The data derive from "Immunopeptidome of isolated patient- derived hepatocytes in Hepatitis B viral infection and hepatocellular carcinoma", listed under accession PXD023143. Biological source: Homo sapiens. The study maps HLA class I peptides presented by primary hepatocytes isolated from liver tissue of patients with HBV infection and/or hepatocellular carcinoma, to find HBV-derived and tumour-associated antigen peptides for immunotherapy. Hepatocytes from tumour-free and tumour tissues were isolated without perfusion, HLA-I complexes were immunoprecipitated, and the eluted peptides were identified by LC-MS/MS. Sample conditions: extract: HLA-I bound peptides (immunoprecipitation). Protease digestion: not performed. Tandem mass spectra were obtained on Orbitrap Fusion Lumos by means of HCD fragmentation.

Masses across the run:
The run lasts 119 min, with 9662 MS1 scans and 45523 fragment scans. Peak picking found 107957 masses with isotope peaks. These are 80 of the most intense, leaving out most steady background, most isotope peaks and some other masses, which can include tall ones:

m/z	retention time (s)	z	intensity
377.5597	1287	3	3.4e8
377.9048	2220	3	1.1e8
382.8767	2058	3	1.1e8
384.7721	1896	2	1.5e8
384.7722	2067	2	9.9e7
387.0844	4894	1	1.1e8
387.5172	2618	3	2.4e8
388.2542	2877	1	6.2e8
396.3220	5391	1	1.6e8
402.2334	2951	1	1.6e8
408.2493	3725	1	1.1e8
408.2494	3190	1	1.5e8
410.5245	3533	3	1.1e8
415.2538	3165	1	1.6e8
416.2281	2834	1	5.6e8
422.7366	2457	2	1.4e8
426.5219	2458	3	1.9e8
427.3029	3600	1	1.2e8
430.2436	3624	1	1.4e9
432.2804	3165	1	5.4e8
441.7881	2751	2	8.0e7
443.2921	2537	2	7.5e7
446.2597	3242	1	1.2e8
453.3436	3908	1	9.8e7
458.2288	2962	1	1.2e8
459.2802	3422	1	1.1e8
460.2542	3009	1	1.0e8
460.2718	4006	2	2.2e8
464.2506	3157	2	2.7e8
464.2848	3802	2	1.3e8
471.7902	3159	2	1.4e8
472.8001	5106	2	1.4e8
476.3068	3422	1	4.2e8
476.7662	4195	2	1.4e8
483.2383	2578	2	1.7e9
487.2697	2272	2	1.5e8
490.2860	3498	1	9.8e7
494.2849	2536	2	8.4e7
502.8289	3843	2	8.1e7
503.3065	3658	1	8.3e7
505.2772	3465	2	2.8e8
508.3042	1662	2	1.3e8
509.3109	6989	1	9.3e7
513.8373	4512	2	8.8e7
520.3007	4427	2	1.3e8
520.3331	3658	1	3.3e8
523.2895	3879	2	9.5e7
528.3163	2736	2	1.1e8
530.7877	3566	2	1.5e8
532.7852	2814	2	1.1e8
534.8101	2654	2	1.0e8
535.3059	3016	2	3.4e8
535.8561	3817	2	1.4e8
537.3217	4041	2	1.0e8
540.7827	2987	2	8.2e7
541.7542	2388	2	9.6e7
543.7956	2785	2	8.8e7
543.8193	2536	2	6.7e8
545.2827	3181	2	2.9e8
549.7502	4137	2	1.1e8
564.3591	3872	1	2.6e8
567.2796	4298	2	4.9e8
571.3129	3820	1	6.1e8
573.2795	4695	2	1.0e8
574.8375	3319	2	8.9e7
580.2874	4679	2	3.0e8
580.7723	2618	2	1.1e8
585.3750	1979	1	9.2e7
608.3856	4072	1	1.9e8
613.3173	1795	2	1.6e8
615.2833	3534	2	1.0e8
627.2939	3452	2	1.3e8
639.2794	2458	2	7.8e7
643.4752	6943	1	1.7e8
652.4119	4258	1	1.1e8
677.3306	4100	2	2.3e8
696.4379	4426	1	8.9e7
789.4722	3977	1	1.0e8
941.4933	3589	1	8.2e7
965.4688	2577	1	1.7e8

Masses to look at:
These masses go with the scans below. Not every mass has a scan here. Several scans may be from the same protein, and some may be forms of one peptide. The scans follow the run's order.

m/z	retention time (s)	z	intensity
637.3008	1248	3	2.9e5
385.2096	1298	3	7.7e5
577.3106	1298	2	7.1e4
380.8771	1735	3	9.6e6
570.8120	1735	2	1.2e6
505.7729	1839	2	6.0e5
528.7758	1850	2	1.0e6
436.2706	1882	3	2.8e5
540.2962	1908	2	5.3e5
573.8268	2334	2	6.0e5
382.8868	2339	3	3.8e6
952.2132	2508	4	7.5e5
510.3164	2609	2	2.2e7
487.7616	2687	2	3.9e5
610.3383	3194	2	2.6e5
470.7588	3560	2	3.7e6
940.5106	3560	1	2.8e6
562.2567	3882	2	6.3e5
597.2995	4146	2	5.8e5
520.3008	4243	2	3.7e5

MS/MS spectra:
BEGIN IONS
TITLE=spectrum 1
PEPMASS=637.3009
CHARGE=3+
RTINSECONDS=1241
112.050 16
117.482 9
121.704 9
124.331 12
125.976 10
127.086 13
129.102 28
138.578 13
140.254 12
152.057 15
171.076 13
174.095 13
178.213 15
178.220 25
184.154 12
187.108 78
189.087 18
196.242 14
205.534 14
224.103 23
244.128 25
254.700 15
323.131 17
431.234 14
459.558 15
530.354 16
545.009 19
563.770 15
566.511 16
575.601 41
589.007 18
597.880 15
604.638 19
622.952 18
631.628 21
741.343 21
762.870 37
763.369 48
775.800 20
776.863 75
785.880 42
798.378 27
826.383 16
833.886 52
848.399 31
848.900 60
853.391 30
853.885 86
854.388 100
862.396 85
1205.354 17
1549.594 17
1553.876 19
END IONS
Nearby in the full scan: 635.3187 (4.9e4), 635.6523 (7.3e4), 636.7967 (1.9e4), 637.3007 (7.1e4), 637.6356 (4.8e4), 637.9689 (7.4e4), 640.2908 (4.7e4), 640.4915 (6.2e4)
Ranking: unknown

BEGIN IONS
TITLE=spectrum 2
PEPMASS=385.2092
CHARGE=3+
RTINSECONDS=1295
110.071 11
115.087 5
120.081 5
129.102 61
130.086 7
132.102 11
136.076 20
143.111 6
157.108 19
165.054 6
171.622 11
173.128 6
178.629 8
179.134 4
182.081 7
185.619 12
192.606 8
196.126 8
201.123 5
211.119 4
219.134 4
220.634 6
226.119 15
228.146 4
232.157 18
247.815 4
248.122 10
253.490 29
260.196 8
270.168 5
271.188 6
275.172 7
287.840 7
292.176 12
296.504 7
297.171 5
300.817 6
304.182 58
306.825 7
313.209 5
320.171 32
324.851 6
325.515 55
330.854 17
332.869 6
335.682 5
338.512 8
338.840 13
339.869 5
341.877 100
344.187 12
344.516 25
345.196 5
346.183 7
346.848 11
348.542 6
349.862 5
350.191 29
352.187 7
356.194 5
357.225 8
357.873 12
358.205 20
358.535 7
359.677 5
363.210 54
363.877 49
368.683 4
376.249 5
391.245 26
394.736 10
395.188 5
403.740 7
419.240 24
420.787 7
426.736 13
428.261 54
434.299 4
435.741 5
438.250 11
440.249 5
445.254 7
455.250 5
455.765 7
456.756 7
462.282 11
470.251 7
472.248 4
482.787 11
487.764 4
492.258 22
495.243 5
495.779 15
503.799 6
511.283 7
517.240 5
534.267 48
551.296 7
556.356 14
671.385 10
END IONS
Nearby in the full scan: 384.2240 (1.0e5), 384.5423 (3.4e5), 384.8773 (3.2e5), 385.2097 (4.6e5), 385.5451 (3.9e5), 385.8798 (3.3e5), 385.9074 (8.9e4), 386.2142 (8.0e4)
Ranking: {"RYVDKARM(+15.99)V": 0.99}
Protein: Protein Hook homolog 2 (HOOK2, Q96ED9)
Interpreted peaks:
- 136.076: immonium Y
- 201.123: y2-CH4SO
- 292.176: a2
- 320.171: b2
- 357.225: y3-CH4SO
- 359.677: y6-NH3 2+
- 363.877: p-CH4SO 3+
- 391.245: a3
- 419.240: b3
- 428.261: y4-CH4SO
- 445.254: b7 2+
- 492.258: y4
- 517.240: b4-NH3
- 534.267: b4
- 556.356: y5-CH4SO
- 671.385: y6-CH4SO

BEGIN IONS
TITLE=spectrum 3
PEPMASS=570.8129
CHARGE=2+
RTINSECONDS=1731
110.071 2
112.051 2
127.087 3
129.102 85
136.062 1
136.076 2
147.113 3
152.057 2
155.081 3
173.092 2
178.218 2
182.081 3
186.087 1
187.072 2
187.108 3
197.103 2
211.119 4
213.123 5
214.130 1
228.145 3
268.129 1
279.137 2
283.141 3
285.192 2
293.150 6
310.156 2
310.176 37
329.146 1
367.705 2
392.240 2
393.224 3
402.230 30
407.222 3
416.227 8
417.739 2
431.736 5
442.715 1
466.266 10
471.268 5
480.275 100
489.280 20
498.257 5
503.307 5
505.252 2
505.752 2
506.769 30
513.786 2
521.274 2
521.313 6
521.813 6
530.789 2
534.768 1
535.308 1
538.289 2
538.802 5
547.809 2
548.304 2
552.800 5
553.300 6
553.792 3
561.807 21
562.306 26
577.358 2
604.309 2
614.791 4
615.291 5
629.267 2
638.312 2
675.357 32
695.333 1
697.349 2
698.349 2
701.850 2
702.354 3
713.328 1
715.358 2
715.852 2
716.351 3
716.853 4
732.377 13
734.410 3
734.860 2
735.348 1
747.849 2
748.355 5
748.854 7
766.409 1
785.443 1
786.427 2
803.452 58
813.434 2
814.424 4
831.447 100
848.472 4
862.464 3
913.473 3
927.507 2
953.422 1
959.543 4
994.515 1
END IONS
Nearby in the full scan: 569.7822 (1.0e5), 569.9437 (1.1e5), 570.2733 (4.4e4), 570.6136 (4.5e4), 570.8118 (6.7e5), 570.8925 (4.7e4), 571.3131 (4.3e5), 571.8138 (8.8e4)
Ranking: {"ARFKGDGVKY": 0.99}
Protein: Disabled homolog 2 (DAB2, P98082)
Interpreted peaks:
- 136.076: immonium Y
- 182.081: y1
- 211.119: b2-NH3
- 228.145: b2
- 285.192: internal GVK
- 293.150: y2-NH3
- 310.176: y2
- 329.146: internal GDGV
- 407.222: b8-H2O 2+
- 416.227: b8 2+
- 466.266: y4
- 471.268: b9-H2O 2+
- 480.275: b9 2+
- 503.307: b4
- 561.807: p-H2O 2+
- 562.306: p-H2O 2+ M+1
- 638.312: y6
- 675.357: b6
- 715.358: b7-NH3
- 732.377: b7
- 766.409: y7
- 803.452: a8
- 813.434: b8-H2O
- 814.424: b8-NH3
- 831.447: b8
- 913.473: y8
- 959.543: b9

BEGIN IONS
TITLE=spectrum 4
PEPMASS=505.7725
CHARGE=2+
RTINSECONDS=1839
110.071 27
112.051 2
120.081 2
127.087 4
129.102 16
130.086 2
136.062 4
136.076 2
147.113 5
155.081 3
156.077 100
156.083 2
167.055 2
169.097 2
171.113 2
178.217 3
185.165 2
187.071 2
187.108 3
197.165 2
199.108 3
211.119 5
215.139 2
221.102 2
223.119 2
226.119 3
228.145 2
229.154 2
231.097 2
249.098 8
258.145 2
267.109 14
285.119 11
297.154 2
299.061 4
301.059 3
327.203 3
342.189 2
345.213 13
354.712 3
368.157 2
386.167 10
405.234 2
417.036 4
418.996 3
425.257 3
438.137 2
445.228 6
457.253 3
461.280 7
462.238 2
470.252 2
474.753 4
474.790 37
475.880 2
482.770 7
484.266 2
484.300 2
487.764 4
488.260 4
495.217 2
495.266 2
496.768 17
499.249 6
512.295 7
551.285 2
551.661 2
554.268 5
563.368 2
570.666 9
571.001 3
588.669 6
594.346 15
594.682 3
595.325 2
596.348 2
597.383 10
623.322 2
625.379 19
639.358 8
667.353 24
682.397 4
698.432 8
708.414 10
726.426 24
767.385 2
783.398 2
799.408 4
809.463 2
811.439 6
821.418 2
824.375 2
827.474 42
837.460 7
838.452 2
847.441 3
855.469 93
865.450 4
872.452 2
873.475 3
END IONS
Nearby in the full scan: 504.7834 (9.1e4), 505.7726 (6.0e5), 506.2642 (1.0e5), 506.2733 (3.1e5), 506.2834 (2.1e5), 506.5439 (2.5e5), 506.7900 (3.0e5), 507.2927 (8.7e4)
Ranking: {"ARNGLLTEH": 0.99}
Protein: Syntenin-1 (SDCBP, O00560)
Interpreted peaks:
- 110.071: immonium H
- 156.077: y1
- 171.113: internal GL
- 211.119: b2-NH3
- 215.139: internal LT
- 228.145: b2
- 231.097: internal TE
- 267.109: y2-H2O
- 285.119: y2
- 342.189: b3
- 354.712: b7-H2O 2+
- 368.157: y3-H2O
- 386.167: y3
- 470.252: y8 2+
- 484.300: a5
- 495.266: b5-NH3
- 496.768: p-H2O 2+
- 499.249: y4
- 512.295: b5
- 597.383: a6
- 625.379: b6
- 698.432: a7
- 708.414: b7-H2O
- 726.426: b7
- 783.398: y7
- 827.474: a8
- 837.460: b8-H2O
- 855.469: b8

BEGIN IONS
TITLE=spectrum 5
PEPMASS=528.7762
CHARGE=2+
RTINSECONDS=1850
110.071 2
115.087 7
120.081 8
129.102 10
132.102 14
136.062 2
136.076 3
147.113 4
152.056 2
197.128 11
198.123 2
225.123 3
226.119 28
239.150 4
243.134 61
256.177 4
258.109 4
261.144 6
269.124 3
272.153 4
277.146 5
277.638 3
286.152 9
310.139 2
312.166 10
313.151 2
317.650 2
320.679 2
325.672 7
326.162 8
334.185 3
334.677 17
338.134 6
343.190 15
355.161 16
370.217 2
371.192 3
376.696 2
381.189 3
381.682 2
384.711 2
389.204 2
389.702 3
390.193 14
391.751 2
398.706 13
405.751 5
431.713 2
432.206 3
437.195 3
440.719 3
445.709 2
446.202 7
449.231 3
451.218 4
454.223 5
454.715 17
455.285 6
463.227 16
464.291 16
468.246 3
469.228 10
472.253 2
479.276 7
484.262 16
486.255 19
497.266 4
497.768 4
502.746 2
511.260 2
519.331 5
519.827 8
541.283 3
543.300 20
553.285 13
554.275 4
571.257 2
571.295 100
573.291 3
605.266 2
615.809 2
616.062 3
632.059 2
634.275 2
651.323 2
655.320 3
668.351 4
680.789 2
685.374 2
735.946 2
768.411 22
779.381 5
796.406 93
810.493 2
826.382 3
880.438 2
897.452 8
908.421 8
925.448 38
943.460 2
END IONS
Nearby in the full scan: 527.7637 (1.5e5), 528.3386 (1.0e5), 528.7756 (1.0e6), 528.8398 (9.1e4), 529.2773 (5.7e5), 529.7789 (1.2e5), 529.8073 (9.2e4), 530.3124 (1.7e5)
Ranking: {"VRNNSPQEL": 0.99}
Protein: Leucine-rich colipase-like protein 1 (LRCOL1, A6NCL2)
Interpreted peaks:
- 132.102: y1
- 198.123: internal PQ-CO
- 226.119: internal PQ
- 239.150: b2-NH3
- 243.134: y2-H2O
- 256.177: b2
- 258.109: internal QE
- 261.144: y2
- 277.146: b5-H2O 2+
- 277.638: b5-NH3 2+
- 286.152: b5 2+
- 313.151: internal SPQ
- 325.672: b6-H2O 2+
- 326.162: b6-NH3 2+
- 334.677: b6 2+
- 355.161: internal PQE
- 370.217: b3
- 371.192: y3-H2O
- 389.204: y3
- 389.702: b7-H2O 2+
- 390.193: b7-NH3 2+
- 398.706: b7 2+
- 454.223: b8-H2O 2+
- 454.715: b8-NH3 2+
- 463.227: b8 2+
- 468.246: y4-H2O
- 469.228: y4-NH3
- 484.262: b4
- 486.255: y4
- 543.300: a5
- 553.285: b5-H2O
- 571.295: b5
- 573.291: y5
- 651.323: b6-NH3
- 668.351: b6
- 768.411: a7
- 779.381: b7-NH3
- 796.406: b7
- 897.452: a8
- 908.421: b8-NH3
- 925.448: b8

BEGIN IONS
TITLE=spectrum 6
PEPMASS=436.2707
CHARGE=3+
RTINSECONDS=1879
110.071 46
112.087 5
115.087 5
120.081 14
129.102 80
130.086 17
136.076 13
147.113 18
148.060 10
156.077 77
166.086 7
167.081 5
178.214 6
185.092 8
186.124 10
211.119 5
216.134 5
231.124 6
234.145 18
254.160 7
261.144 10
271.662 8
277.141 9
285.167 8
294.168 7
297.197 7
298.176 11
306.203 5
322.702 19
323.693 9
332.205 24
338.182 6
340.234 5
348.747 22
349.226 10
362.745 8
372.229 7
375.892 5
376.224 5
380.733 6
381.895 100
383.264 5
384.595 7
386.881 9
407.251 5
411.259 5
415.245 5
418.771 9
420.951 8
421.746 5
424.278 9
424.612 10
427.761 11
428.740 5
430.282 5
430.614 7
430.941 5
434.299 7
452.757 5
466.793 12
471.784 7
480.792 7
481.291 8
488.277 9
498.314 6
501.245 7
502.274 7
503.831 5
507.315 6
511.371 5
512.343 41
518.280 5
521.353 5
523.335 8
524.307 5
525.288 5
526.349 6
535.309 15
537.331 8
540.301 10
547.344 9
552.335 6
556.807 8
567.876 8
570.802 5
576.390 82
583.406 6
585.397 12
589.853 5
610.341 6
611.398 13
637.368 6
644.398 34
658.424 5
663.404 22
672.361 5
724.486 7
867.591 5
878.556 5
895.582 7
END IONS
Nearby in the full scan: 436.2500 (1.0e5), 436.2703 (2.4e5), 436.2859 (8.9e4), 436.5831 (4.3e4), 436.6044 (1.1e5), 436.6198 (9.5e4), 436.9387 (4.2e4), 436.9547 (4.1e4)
Ranking: {"HRLQKPSLLSK": 0.99}
Protein: Serine/threonine-protein kinase SIK2 (SIK2, Q9H0K1)
Interpreted peaks:
- 110.071: immonium H
- 112.087: immonium R-NH3
- 129.102: y1-H2O
- 130.086: y1-NH3
- 147.113: y1
- 216.134: y2-H2O
- 234.145: y2
- 277.141: b2-NH3
- 294.168: b2
- 298.176: internal PSL
- 322.702: y6 2+
- 323.693: b5-NH3 2+
- 332.205: b5 2+
- 380.733: b6 2+
- 407.251: b3
- 411.259: internal PSLL
- 415.245: b7-H2O 2+
- 471.784: b8-H2O 2+
- 480.792: b8 2+
- 498.314: y9-H2O 2+
- 507.315: a4
- 518.280: b4-NH3
- 526.349: internal RLQK
- 535.309: b4
- 537.331: b9 2+
- 547.344: y5
- 644.398: y6
- 663.404: b5

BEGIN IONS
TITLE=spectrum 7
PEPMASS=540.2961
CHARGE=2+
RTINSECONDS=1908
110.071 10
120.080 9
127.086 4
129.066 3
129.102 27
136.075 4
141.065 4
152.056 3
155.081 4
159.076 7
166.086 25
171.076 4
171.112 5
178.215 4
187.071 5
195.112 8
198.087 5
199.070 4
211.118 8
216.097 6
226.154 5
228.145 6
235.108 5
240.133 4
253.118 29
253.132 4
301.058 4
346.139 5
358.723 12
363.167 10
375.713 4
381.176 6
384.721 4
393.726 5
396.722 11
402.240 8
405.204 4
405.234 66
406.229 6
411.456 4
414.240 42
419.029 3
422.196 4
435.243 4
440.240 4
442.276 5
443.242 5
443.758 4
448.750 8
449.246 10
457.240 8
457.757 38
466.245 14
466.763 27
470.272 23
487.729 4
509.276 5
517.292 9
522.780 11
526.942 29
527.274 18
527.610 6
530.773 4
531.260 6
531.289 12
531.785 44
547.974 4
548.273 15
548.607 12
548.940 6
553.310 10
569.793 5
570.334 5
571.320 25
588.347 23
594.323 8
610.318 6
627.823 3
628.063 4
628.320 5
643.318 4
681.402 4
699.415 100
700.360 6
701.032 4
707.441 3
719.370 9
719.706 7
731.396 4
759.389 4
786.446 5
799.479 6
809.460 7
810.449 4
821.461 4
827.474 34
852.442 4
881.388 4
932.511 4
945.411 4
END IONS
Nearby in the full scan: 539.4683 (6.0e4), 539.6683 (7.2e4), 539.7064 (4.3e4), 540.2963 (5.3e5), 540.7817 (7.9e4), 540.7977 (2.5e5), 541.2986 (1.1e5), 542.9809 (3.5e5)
Ranking: {"ARLETKQSF": 0.99}
Protein: 7-alpha-hydroxycholest-4-en-3-one 12-alpha-hydroxylase (CYP8B1, Q9UNU6)
Interpreted peaks:
- 120.080: immonium F
- 166.086: y1
- 198.087: internal QS-H2O
- 211.118: b2-NH3
- 216.097: internal QS
- 228.145: b2
- 235.108: y2-H2O
- 253.118: y2
- 363.167: y3-H2O
- 381.176: y3
- 405.234: b7-H2O 2+
- 414.240: b7 2+
- 442.276: a4
- 448.750: b8-H2O 2+
- 449.246: b8-NH3 2+
- 457.757: b8 2+
- 470.272: b4
- 509.276: y4
- 531.289: p-H2O 2+
- 531.785: p-NH3 2+
- 553.310: b5-H2O
- 571.320: b5
- 610.318: y5
- 681.402: b6-H2O
- 699.415: b6
- 799.479: a7
- 809.460: b7-H2O
- 810.449: b7-NH3
- 827.474: b7
- 852.442: y7

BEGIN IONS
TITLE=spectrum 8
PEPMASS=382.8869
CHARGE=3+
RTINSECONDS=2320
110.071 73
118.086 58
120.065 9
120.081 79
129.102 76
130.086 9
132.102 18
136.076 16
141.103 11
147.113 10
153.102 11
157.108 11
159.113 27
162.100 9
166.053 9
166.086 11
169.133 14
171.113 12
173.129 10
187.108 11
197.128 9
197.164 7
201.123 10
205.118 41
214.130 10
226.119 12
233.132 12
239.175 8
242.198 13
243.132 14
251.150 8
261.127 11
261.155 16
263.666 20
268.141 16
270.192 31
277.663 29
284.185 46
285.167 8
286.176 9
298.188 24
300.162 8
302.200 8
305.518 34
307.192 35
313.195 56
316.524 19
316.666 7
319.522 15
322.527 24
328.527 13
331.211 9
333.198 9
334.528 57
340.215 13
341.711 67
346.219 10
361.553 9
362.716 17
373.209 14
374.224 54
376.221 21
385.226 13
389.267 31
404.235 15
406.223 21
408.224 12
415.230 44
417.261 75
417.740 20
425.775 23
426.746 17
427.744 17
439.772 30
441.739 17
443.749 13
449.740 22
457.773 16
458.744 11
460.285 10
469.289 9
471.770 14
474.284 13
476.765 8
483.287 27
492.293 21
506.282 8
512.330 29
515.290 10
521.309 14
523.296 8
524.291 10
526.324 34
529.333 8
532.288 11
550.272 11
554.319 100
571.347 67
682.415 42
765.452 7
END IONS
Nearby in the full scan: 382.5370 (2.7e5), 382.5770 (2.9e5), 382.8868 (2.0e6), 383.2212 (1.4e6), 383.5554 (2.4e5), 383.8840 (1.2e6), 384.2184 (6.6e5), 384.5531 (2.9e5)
Ranking: {"RLFHKM(+15.99)LSV": 0.99}
Protein: 7-alpha-hydroxycholest-4-en-3-one 12-alpha-hydroxylase (CYP8B1, Q9UNU6)
Interpreted peaks:
- 110.071: immonium H
- 118.086: y1
- 120.081: immonium F
- 187.108: y2-H2O
- 205.118: y2
- 242.198: a2
- 270.192: b2
- 277.663: b4 2+
- 333.198: b5-NH3 2+
- 341.711: b5 2+
- 361.553: p-CH4SO 3+
- 389.267: a3
- 406.223: b6-H2O 2+
- 415.230: b6 2+
- 417.261: b3
- 471.770: b7 2+
- 506.282: b8-H2O 2+
- 515.290: b8 2+
- 526.324: a4
- 529.333: y5-CH4SO
- 554.319: b4
- 682.415: b5
- 765.452: b6-CH4SO

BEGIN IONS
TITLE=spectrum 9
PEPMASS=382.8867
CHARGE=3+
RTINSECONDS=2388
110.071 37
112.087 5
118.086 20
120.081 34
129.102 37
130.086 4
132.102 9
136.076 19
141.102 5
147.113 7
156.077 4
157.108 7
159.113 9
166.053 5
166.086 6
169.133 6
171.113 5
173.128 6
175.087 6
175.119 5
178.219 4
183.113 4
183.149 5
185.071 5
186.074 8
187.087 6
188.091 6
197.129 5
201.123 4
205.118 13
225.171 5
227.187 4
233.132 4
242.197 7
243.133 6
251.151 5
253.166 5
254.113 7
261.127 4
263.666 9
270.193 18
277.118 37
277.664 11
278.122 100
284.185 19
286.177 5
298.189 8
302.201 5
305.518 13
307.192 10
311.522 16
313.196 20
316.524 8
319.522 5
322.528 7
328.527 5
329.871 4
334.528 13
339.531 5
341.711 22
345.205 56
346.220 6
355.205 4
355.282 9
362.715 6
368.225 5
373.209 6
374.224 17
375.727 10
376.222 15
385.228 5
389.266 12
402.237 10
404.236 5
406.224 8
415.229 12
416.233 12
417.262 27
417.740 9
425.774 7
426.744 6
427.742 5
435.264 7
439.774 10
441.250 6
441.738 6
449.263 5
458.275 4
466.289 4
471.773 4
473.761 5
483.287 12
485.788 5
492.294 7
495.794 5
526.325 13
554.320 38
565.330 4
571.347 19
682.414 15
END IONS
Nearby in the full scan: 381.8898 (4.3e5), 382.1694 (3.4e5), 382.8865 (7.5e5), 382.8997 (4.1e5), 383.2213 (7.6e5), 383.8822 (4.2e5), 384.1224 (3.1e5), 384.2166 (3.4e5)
Same precursor as scan 8. Shared peaks include scan 8's b4, b4 2+, b5, b5 2+, b6 2+, b7 2+, y1 and y2.
Ranking: {"RLFHKM(+15.99)LSV": 0.99}
Protein: 7-alpha-hydroxycholest-4-en-3-one 12-alpha-hydroxylase (CYP8B1, Q9UNU6)
Interpreted peaks:
- 110.071: immonium H
- 112.087: immonium R-NH3
- 118.086: y1
- 120.081: immonium F
- 205.118: y2
- 242.197: a2
- 253.166: b2-NH3
- 270.193: b2
- 277.664: b4 2+
- 341.711: b5 2+
- 389.266: a3
- 406.224: b6-H2O 2+
- 415.229: b6 2+
- 417.262: b3
- 471.773: b7 2+
- 526.325: a4
- 554.320: b4
- 682.414: b5

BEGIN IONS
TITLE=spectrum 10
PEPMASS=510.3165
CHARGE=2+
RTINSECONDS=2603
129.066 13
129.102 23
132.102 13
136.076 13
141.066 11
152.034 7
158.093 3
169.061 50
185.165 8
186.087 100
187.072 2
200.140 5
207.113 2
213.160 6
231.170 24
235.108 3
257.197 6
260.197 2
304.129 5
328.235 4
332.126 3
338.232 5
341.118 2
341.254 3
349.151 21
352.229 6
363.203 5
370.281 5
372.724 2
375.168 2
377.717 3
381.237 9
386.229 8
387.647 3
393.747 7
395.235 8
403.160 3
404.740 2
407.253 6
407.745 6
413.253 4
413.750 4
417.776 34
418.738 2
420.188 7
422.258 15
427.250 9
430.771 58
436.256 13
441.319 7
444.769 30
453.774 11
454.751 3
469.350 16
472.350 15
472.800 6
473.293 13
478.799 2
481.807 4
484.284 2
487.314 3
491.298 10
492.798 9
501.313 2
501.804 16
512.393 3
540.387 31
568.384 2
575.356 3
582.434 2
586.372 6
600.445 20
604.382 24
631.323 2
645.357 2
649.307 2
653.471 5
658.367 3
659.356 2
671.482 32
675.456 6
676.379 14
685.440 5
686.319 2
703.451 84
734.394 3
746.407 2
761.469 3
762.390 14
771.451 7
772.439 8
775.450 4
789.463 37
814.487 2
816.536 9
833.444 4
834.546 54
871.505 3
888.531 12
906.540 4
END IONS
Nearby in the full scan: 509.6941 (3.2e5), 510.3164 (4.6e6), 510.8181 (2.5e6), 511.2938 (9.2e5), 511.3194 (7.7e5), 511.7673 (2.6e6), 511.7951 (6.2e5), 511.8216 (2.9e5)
Ranking: {"GQYAKKLVL": 0.99}
Protein: 7-alpha-hydroxycholest-4-en-3-one 12-alpha-hydroxylase (CYP8B1, Q9UNU6)
Interpreted peaks:
- 132.102: y1
- 136.076: immonium Y
- 158.093: a2
- 169.061: b2-NH3
- 186.087: b2
- 200.140: internal AK
- 207.113: internal YA-CO
- 213.160: y2-H2O
- 231.170: y2
- 235.108: internal YA
- 257.197: internal KK
- 328.235: internal AKK
- 332.126: b3-NH3
- 341.254: internal KLV
- 349.151: b3
- 363.203: internal YAK
- 370.281: internal KKL
- 386.229: b7-H2O 2+
- 395.235: b7 2+
- 403.160: b4-NH3
- 417.776: y7 2+
- 420.188: b4
- 436.256: b8-NH3 2+
- 441.319: internal AKKL
- 444.769: b8 2+
- 469.350: internal KKLV
- 472.350: y4
- 473.293: y8-NH3 2+
- 481.807: y8 2+
- 491.298: internal YAKK
- 501.313: p-H2O 2+
- 501.804: p-NH3 2+
- 600.445: y5
- 658.367: b6-H2O
- 659.356: b6-NH3
- 671.482: y6
- 676.379: b6
- 761.469: a7
- 771.451: b7-H2O
- 772.439: b7-NH3
- 789.463: b7
- 834.546: y7
- 871.505: b8-NH3
- 888.531: b8

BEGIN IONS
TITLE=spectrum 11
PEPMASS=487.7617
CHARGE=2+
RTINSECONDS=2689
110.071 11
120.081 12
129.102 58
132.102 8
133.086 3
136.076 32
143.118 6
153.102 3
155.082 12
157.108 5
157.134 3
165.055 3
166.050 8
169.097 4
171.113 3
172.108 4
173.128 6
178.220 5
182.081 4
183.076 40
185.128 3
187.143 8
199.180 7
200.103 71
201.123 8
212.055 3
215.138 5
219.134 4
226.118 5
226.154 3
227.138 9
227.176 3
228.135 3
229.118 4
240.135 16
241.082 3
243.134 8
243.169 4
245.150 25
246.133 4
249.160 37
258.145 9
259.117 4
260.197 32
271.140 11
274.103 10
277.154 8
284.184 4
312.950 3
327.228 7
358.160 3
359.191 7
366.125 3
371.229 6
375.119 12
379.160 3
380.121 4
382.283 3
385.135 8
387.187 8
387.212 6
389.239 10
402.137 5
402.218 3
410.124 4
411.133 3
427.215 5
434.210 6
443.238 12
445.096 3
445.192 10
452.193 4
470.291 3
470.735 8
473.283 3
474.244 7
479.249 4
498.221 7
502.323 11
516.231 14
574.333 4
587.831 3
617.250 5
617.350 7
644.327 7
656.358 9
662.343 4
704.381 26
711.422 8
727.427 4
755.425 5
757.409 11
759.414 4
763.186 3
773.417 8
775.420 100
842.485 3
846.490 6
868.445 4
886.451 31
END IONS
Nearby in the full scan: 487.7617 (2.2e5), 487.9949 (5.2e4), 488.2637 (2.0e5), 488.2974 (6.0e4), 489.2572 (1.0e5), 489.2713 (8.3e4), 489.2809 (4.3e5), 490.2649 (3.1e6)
Ranking: {"AQASDLEKI": 0.99}
Protein: Transaldolase (TALDO1, P37837)
Interpreted peaks:
- 132.102: y1
- 172.108: a2
- 183.076: b2-NH3
- 200.103: b2
- 243.169: y2-NH3
- 260.197: y2
- 271.140: b3
- 274.103: internal ASD
- 358.160: internal DLE
- 371.229: y3-H2O
- 387.187: internal ASDL
- 389.239: y3
- 443.238: y8-H2O 2+
- 445.192: internal SDLE
- 479.249: p-NH3 2+
- 502.323: y4
- 617.350: y5
- 704.381: y6
- 757.409: y7-H2O
- 775.420: y7
- 886.451: y8-NH3

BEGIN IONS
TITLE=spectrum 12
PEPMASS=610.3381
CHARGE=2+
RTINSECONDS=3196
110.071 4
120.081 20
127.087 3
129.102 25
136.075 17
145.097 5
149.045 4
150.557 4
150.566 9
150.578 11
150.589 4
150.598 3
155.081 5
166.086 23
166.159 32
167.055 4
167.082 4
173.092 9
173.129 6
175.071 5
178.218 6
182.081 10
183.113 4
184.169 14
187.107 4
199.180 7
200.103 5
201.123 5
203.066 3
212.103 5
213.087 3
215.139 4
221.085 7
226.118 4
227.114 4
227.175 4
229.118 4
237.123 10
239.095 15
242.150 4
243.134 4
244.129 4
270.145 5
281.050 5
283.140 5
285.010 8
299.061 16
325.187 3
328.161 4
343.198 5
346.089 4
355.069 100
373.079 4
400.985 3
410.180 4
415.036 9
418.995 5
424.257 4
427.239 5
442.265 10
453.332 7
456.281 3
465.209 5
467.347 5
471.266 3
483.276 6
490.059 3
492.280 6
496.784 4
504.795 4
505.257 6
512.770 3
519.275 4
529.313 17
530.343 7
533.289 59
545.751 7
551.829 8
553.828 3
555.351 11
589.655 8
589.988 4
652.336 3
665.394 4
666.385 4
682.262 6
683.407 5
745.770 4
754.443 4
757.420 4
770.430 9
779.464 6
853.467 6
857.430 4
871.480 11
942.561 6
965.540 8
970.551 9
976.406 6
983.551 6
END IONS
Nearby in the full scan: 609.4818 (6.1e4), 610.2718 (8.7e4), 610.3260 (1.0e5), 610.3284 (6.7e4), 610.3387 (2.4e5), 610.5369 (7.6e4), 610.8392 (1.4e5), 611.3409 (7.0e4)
Ranking: {"VDKVIQAQTAF": 0.99}
Protein: Syntenin-1 (SDCBP, O00560)
Interpreted peaks:
- 120.081: immonium F
- 166.086: y1
- 187.107: a2
- 237.123: y2
- 325.187: b3-H2O
- 343.198: b3
- 424.257: b4-H2O
- 442.265: b4
- 483.276: b9-H2O 2+
- 492.280: b9 2+
- 555.351: b5
- 665.394: b6-H2O
- 666.385: b6-NH3
- 683.407: b6
- 754.443: b7
- 965.540: b9-H2O
- 983.551: b9

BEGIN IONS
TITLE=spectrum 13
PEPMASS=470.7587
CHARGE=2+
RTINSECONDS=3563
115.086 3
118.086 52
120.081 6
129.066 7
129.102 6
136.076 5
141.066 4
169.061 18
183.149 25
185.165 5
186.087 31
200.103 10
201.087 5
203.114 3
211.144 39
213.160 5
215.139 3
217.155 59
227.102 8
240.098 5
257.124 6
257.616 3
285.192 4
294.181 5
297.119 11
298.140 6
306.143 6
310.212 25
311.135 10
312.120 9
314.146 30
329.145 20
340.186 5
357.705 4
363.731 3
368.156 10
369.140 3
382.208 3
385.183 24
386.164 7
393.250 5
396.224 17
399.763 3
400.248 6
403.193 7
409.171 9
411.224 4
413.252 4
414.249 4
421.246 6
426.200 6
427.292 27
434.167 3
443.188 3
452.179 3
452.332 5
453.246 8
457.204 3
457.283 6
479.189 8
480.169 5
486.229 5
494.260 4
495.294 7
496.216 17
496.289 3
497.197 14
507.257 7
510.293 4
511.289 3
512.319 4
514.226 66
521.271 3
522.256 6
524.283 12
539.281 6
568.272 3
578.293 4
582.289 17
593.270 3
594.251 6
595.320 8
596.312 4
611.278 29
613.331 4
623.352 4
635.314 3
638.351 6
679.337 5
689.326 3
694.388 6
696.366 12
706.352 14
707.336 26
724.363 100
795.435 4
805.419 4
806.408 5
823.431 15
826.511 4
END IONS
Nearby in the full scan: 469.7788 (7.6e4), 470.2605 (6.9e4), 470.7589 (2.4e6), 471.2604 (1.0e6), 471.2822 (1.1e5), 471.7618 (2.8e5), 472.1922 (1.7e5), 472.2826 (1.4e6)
Ranking: {"GQQAEPLVV": 0.98}
Protein: Disabled homolog 2 (DAB2, P98082)
Interpreted peaks:
- 118.086: y1
- 169.061: b2-NH3
- 183.149: internal PL-CO
- 185.165: internal LV-CO
- 186.087: b2
- 200.103: internal QA
- 201.087: internal AE
- 211.144: internal PL
- 213.160: internal LV
- 217.155: y2
- 227.102: internal EP
- 257.124: internal QQ
- 297.119: b3-NH3
- 298.140: internal AEP
- 310.212: internal PLV
- 311.135: internal QAE-H2O
- 314.146: b3
- 329.145: internal QAE
- 340.186: internal EPL
- 368.156: b4-NH3
- 385.183: b4
- 411.224: internal AEPL
- 426.200: internal QAEP
- 427.292: y4
- 457.204: internal QQAE
- 486.229: a5
- 496.216: b5-H2O
- 497.197: b5-NH3
- 514.226: b5
- 593.270: b6-H2O
- 594.251: b6-NH3
- 611.278: b6
- 696.366: a7
- 706.352: b7-H2O
- 707.336: b7-NH3
- 724.363: b7
- 795.435: a8
- 805.419: b8-H2O
- 806.408: b8-NH3
- 823.431: b8

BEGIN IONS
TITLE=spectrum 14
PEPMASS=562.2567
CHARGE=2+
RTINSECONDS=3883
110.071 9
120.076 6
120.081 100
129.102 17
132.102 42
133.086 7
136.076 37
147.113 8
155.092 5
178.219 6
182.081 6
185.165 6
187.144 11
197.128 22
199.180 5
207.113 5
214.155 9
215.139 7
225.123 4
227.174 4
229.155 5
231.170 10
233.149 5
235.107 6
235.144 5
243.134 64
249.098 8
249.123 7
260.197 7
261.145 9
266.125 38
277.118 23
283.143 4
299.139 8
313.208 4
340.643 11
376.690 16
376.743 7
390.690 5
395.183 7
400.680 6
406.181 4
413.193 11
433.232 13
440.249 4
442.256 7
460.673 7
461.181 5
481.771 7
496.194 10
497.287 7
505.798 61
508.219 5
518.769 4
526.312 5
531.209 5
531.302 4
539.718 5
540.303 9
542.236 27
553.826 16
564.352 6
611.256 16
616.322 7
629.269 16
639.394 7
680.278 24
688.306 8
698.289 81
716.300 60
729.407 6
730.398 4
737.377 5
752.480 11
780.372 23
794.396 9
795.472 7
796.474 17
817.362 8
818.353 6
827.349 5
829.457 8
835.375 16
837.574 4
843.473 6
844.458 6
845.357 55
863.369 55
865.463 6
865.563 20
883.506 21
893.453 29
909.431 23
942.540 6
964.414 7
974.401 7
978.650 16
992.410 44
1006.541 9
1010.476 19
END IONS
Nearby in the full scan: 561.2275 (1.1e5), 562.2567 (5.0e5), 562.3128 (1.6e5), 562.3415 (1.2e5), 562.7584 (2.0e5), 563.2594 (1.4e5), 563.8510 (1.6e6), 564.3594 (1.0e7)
Ranking: {"HQFESSFEL": 0.99}
Protein: Mitogen-activated protein kinase kinase kinase 5 (MAP3K5, Q99683)
Interpreted peaks:
- 110.071: immonium H
- 120.081: immonium F
- 132.102: y1
- 207.113: internal SF-CO
- 235.107: internal SF
- 243.134: y2-H2O
- 249.098: b2-NH3
- 249.123: internal FE-CO
- 261.145: y2
- 266.125: b2
- 277.118: internal FE
- 395.183: b3-H2O
- 413.193: b3
- 542.236: b4
- 611.256: b5-H2O
- 629.269: b5
- 688.306: a6
- 698.289: b6-H2O
- 716.300: b6
- 835.375: a7
- 845.357: b7-H2O
- 863.369: b7
- 964.414: a8
- 974.401: b8-H2O
- 992.410: b8

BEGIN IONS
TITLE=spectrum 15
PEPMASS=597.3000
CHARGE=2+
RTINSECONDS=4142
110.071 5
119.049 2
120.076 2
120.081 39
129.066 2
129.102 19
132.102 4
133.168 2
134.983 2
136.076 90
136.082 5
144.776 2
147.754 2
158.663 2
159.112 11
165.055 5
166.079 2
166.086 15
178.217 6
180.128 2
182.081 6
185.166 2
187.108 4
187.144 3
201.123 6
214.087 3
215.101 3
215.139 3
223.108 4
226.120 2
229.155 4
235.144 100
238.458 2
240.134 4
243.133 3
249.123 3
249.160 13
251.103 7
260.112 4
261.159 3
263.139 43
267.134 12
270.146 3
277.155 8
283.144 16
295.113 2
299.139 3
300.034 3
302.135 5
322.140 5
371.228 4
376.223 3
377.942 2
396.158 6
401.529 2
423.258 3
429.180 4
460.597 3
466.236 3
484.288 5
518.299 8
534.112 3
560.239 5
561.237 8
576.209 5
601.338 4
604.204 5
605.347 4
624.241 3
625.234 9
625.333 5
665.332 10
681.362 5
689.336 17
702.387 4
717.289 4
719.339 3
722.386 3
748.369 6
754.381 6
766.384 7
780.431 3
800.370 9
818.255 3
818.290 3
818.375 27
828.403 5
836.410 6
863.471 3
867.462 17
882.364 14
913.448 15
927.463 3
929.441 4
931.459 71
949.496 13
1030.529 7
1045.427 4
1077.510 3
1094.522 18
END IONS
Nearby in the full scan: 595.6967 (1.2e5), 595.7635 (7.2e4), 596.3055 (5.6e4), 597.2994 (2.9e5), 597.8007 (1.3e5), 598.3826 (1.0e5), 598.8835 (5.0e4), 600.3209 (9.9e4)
Ranking: {"VYLEKFM(+15.99)TF": 0.99}
Protein: Cohesin subunit SA-2 (STAG2, Q8N3U4)
Interpreted peaks:
- 120.081: immonium F
- 136.076: immonium Y
- 166.086: y1
- 215.139: internal LE-CO
- 235.144: a2
- 243.133: internal LE
- 249.123: y2-H2O
- 249.160: internal YL-CO
- 263.139: b2
- 267.134: y2
- 277.155: internal YL
- 295.113: internal FM(+15.99)
- 371.228: internal LEK
- 376.223: b3
- 396.158: y3-H2O
- 466.236: y7 2+
- 518.299: internal LEKF
- 561.237: y4
- 625.333: y5-CH4SO
- 689.336: y5
- 754.381: y6-CH4SO
- 780.431: b6
- 800.370: y6-H2O
- 818.375: y6
- 863.471: b7-CH4SO
- 867.462: y7-CH4SO
- 913.448: y7-H2O
- 927.463: b7
- 931.459: y7
- 1030.529: y8-CH4SO
- 1094.522: y8

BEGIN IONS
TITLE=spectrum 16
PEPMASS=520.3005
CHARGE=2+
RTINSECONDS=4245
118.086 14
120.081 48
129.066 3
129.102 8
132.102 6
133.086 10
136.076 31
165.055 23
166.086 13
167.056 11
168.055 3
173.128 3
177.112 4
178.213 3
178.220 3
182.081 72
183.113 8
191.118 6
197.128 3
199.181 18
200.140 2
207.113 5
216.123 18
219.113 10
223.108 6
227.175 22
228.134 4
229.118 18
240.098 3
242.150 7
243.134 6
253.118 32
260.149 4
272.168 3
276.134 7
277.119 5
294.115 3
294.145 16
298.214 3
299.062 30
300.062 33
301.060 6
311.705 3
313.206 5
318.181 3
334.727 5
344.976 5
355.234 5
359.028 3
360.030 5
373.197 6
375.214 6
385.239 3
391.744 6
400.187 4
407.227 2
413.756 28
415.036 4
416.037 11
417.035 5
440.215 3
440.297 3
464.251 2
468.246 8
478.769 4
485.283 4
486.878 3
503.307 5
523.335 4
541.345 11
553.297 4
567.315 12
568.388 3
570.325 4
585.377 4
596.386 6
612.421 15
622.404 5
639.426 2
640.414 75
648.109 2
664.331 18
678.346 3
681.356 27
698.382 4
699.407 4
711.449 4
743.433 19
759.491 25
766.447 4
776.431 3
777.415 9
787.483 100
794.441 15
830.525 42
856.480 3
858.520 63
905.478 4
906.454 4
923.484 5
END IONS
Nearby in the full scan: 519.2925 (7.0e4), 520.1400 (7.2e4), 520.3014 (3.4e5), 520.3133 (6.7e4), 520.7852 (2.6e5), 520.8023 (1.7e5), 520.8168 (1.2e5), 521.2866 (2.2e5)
Ranking: {"VRLATVFAY": 0.99}
Protein: Putative transmembrane protein INAFM2 (INAFM2, P0DMQ5)
Interpreted peaks:
- 120.081: immonium F
- 136.076: immonium Y
- 182.081: y1
- 253.118: y2
- 311.705: b6-H2O 2+
- 318.181: internal VFA
- 385.239: b7-H2O 2+
- 400.187: y3
- 440.297: b4
- 523.335: b5-H2O
- 541.345: b5
- 612.421: a6
- 622.404: b6-H2O
- 640.414: b6
- 759.491: a7
- 787.483: b7
- 830.525: a8
- 858.520: b8

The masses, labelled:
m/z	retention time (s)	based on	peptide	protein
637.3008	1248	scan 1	unlabelled	-
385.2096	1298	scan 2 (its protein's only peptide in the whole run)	RYVDKARM(+15.99)V	HOOK2 (rests on one peptide)
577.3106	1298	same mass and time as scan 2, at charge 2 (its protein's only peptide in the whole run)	RYVDKARM(+15.99)V	HOOK2 (rests on one peptide)
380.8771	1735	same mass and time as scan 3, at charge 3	ARFKGDGVKY	DAB2
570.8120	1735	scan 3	ARFKGDGVKY	DAB2
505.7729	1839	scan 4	ARNGLLTEH	SDCBP
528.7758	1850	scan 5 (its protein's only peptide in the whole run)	VRNNSPQEL	LRCOL1 (rests on one peptide)
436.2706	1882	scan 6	HRLQKPSLLSK	SIK2
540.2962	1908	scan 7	ARLETKQSF	CYP8B1
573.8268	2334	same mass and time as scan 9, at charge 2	RLFHKM(+15.99)LSV	CYP8B1
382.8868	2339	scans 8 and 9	RLFHKM(+15.99)LSV	CYP8B1
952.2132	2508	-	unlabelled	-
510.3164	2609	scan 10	GQYAKKLVL	CYP8B1
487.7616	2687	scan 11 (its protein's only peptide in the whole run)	AQASDLEKI	TALDO1 (rests on one peptide)
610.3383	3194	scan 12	VDKVIQAQTAF	SDCBP
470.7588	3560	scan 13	GQQAEPLVV	DAB2
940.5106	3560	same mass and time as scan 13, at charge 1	GQQAEPLVV	DAB2
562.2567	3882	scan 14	HQFESSFEL	MAP3K5
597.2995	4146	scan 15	VYLEKFM(+15.99)TF	STAG2
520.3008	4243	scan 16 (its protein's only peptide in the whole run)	VRLATVFAY	INAFM2 (rests on one peptide)

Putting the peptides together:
- Scans 3 and 13: 2 peptides of Disabled homolog 2 (DAB2, P98082). These scans cover residues 41-50 and 152-160 of its 770 residues.
- Scans 4 and 12: 2 peptides of Syntenin-1 (SDCBP, O00560). These scans cover residues 12-22 and 228-236 of its 298 residues.
- Scans 7, 8, 9 and 10: 3 peptides of 7-alpha-hydroxycholest-4-en-3-one 12-alpha-hydroxylase (CYP8B1, Q9UNU6). These scans cover residues 100-108, 234-242 and 319-327 of its 501 residues.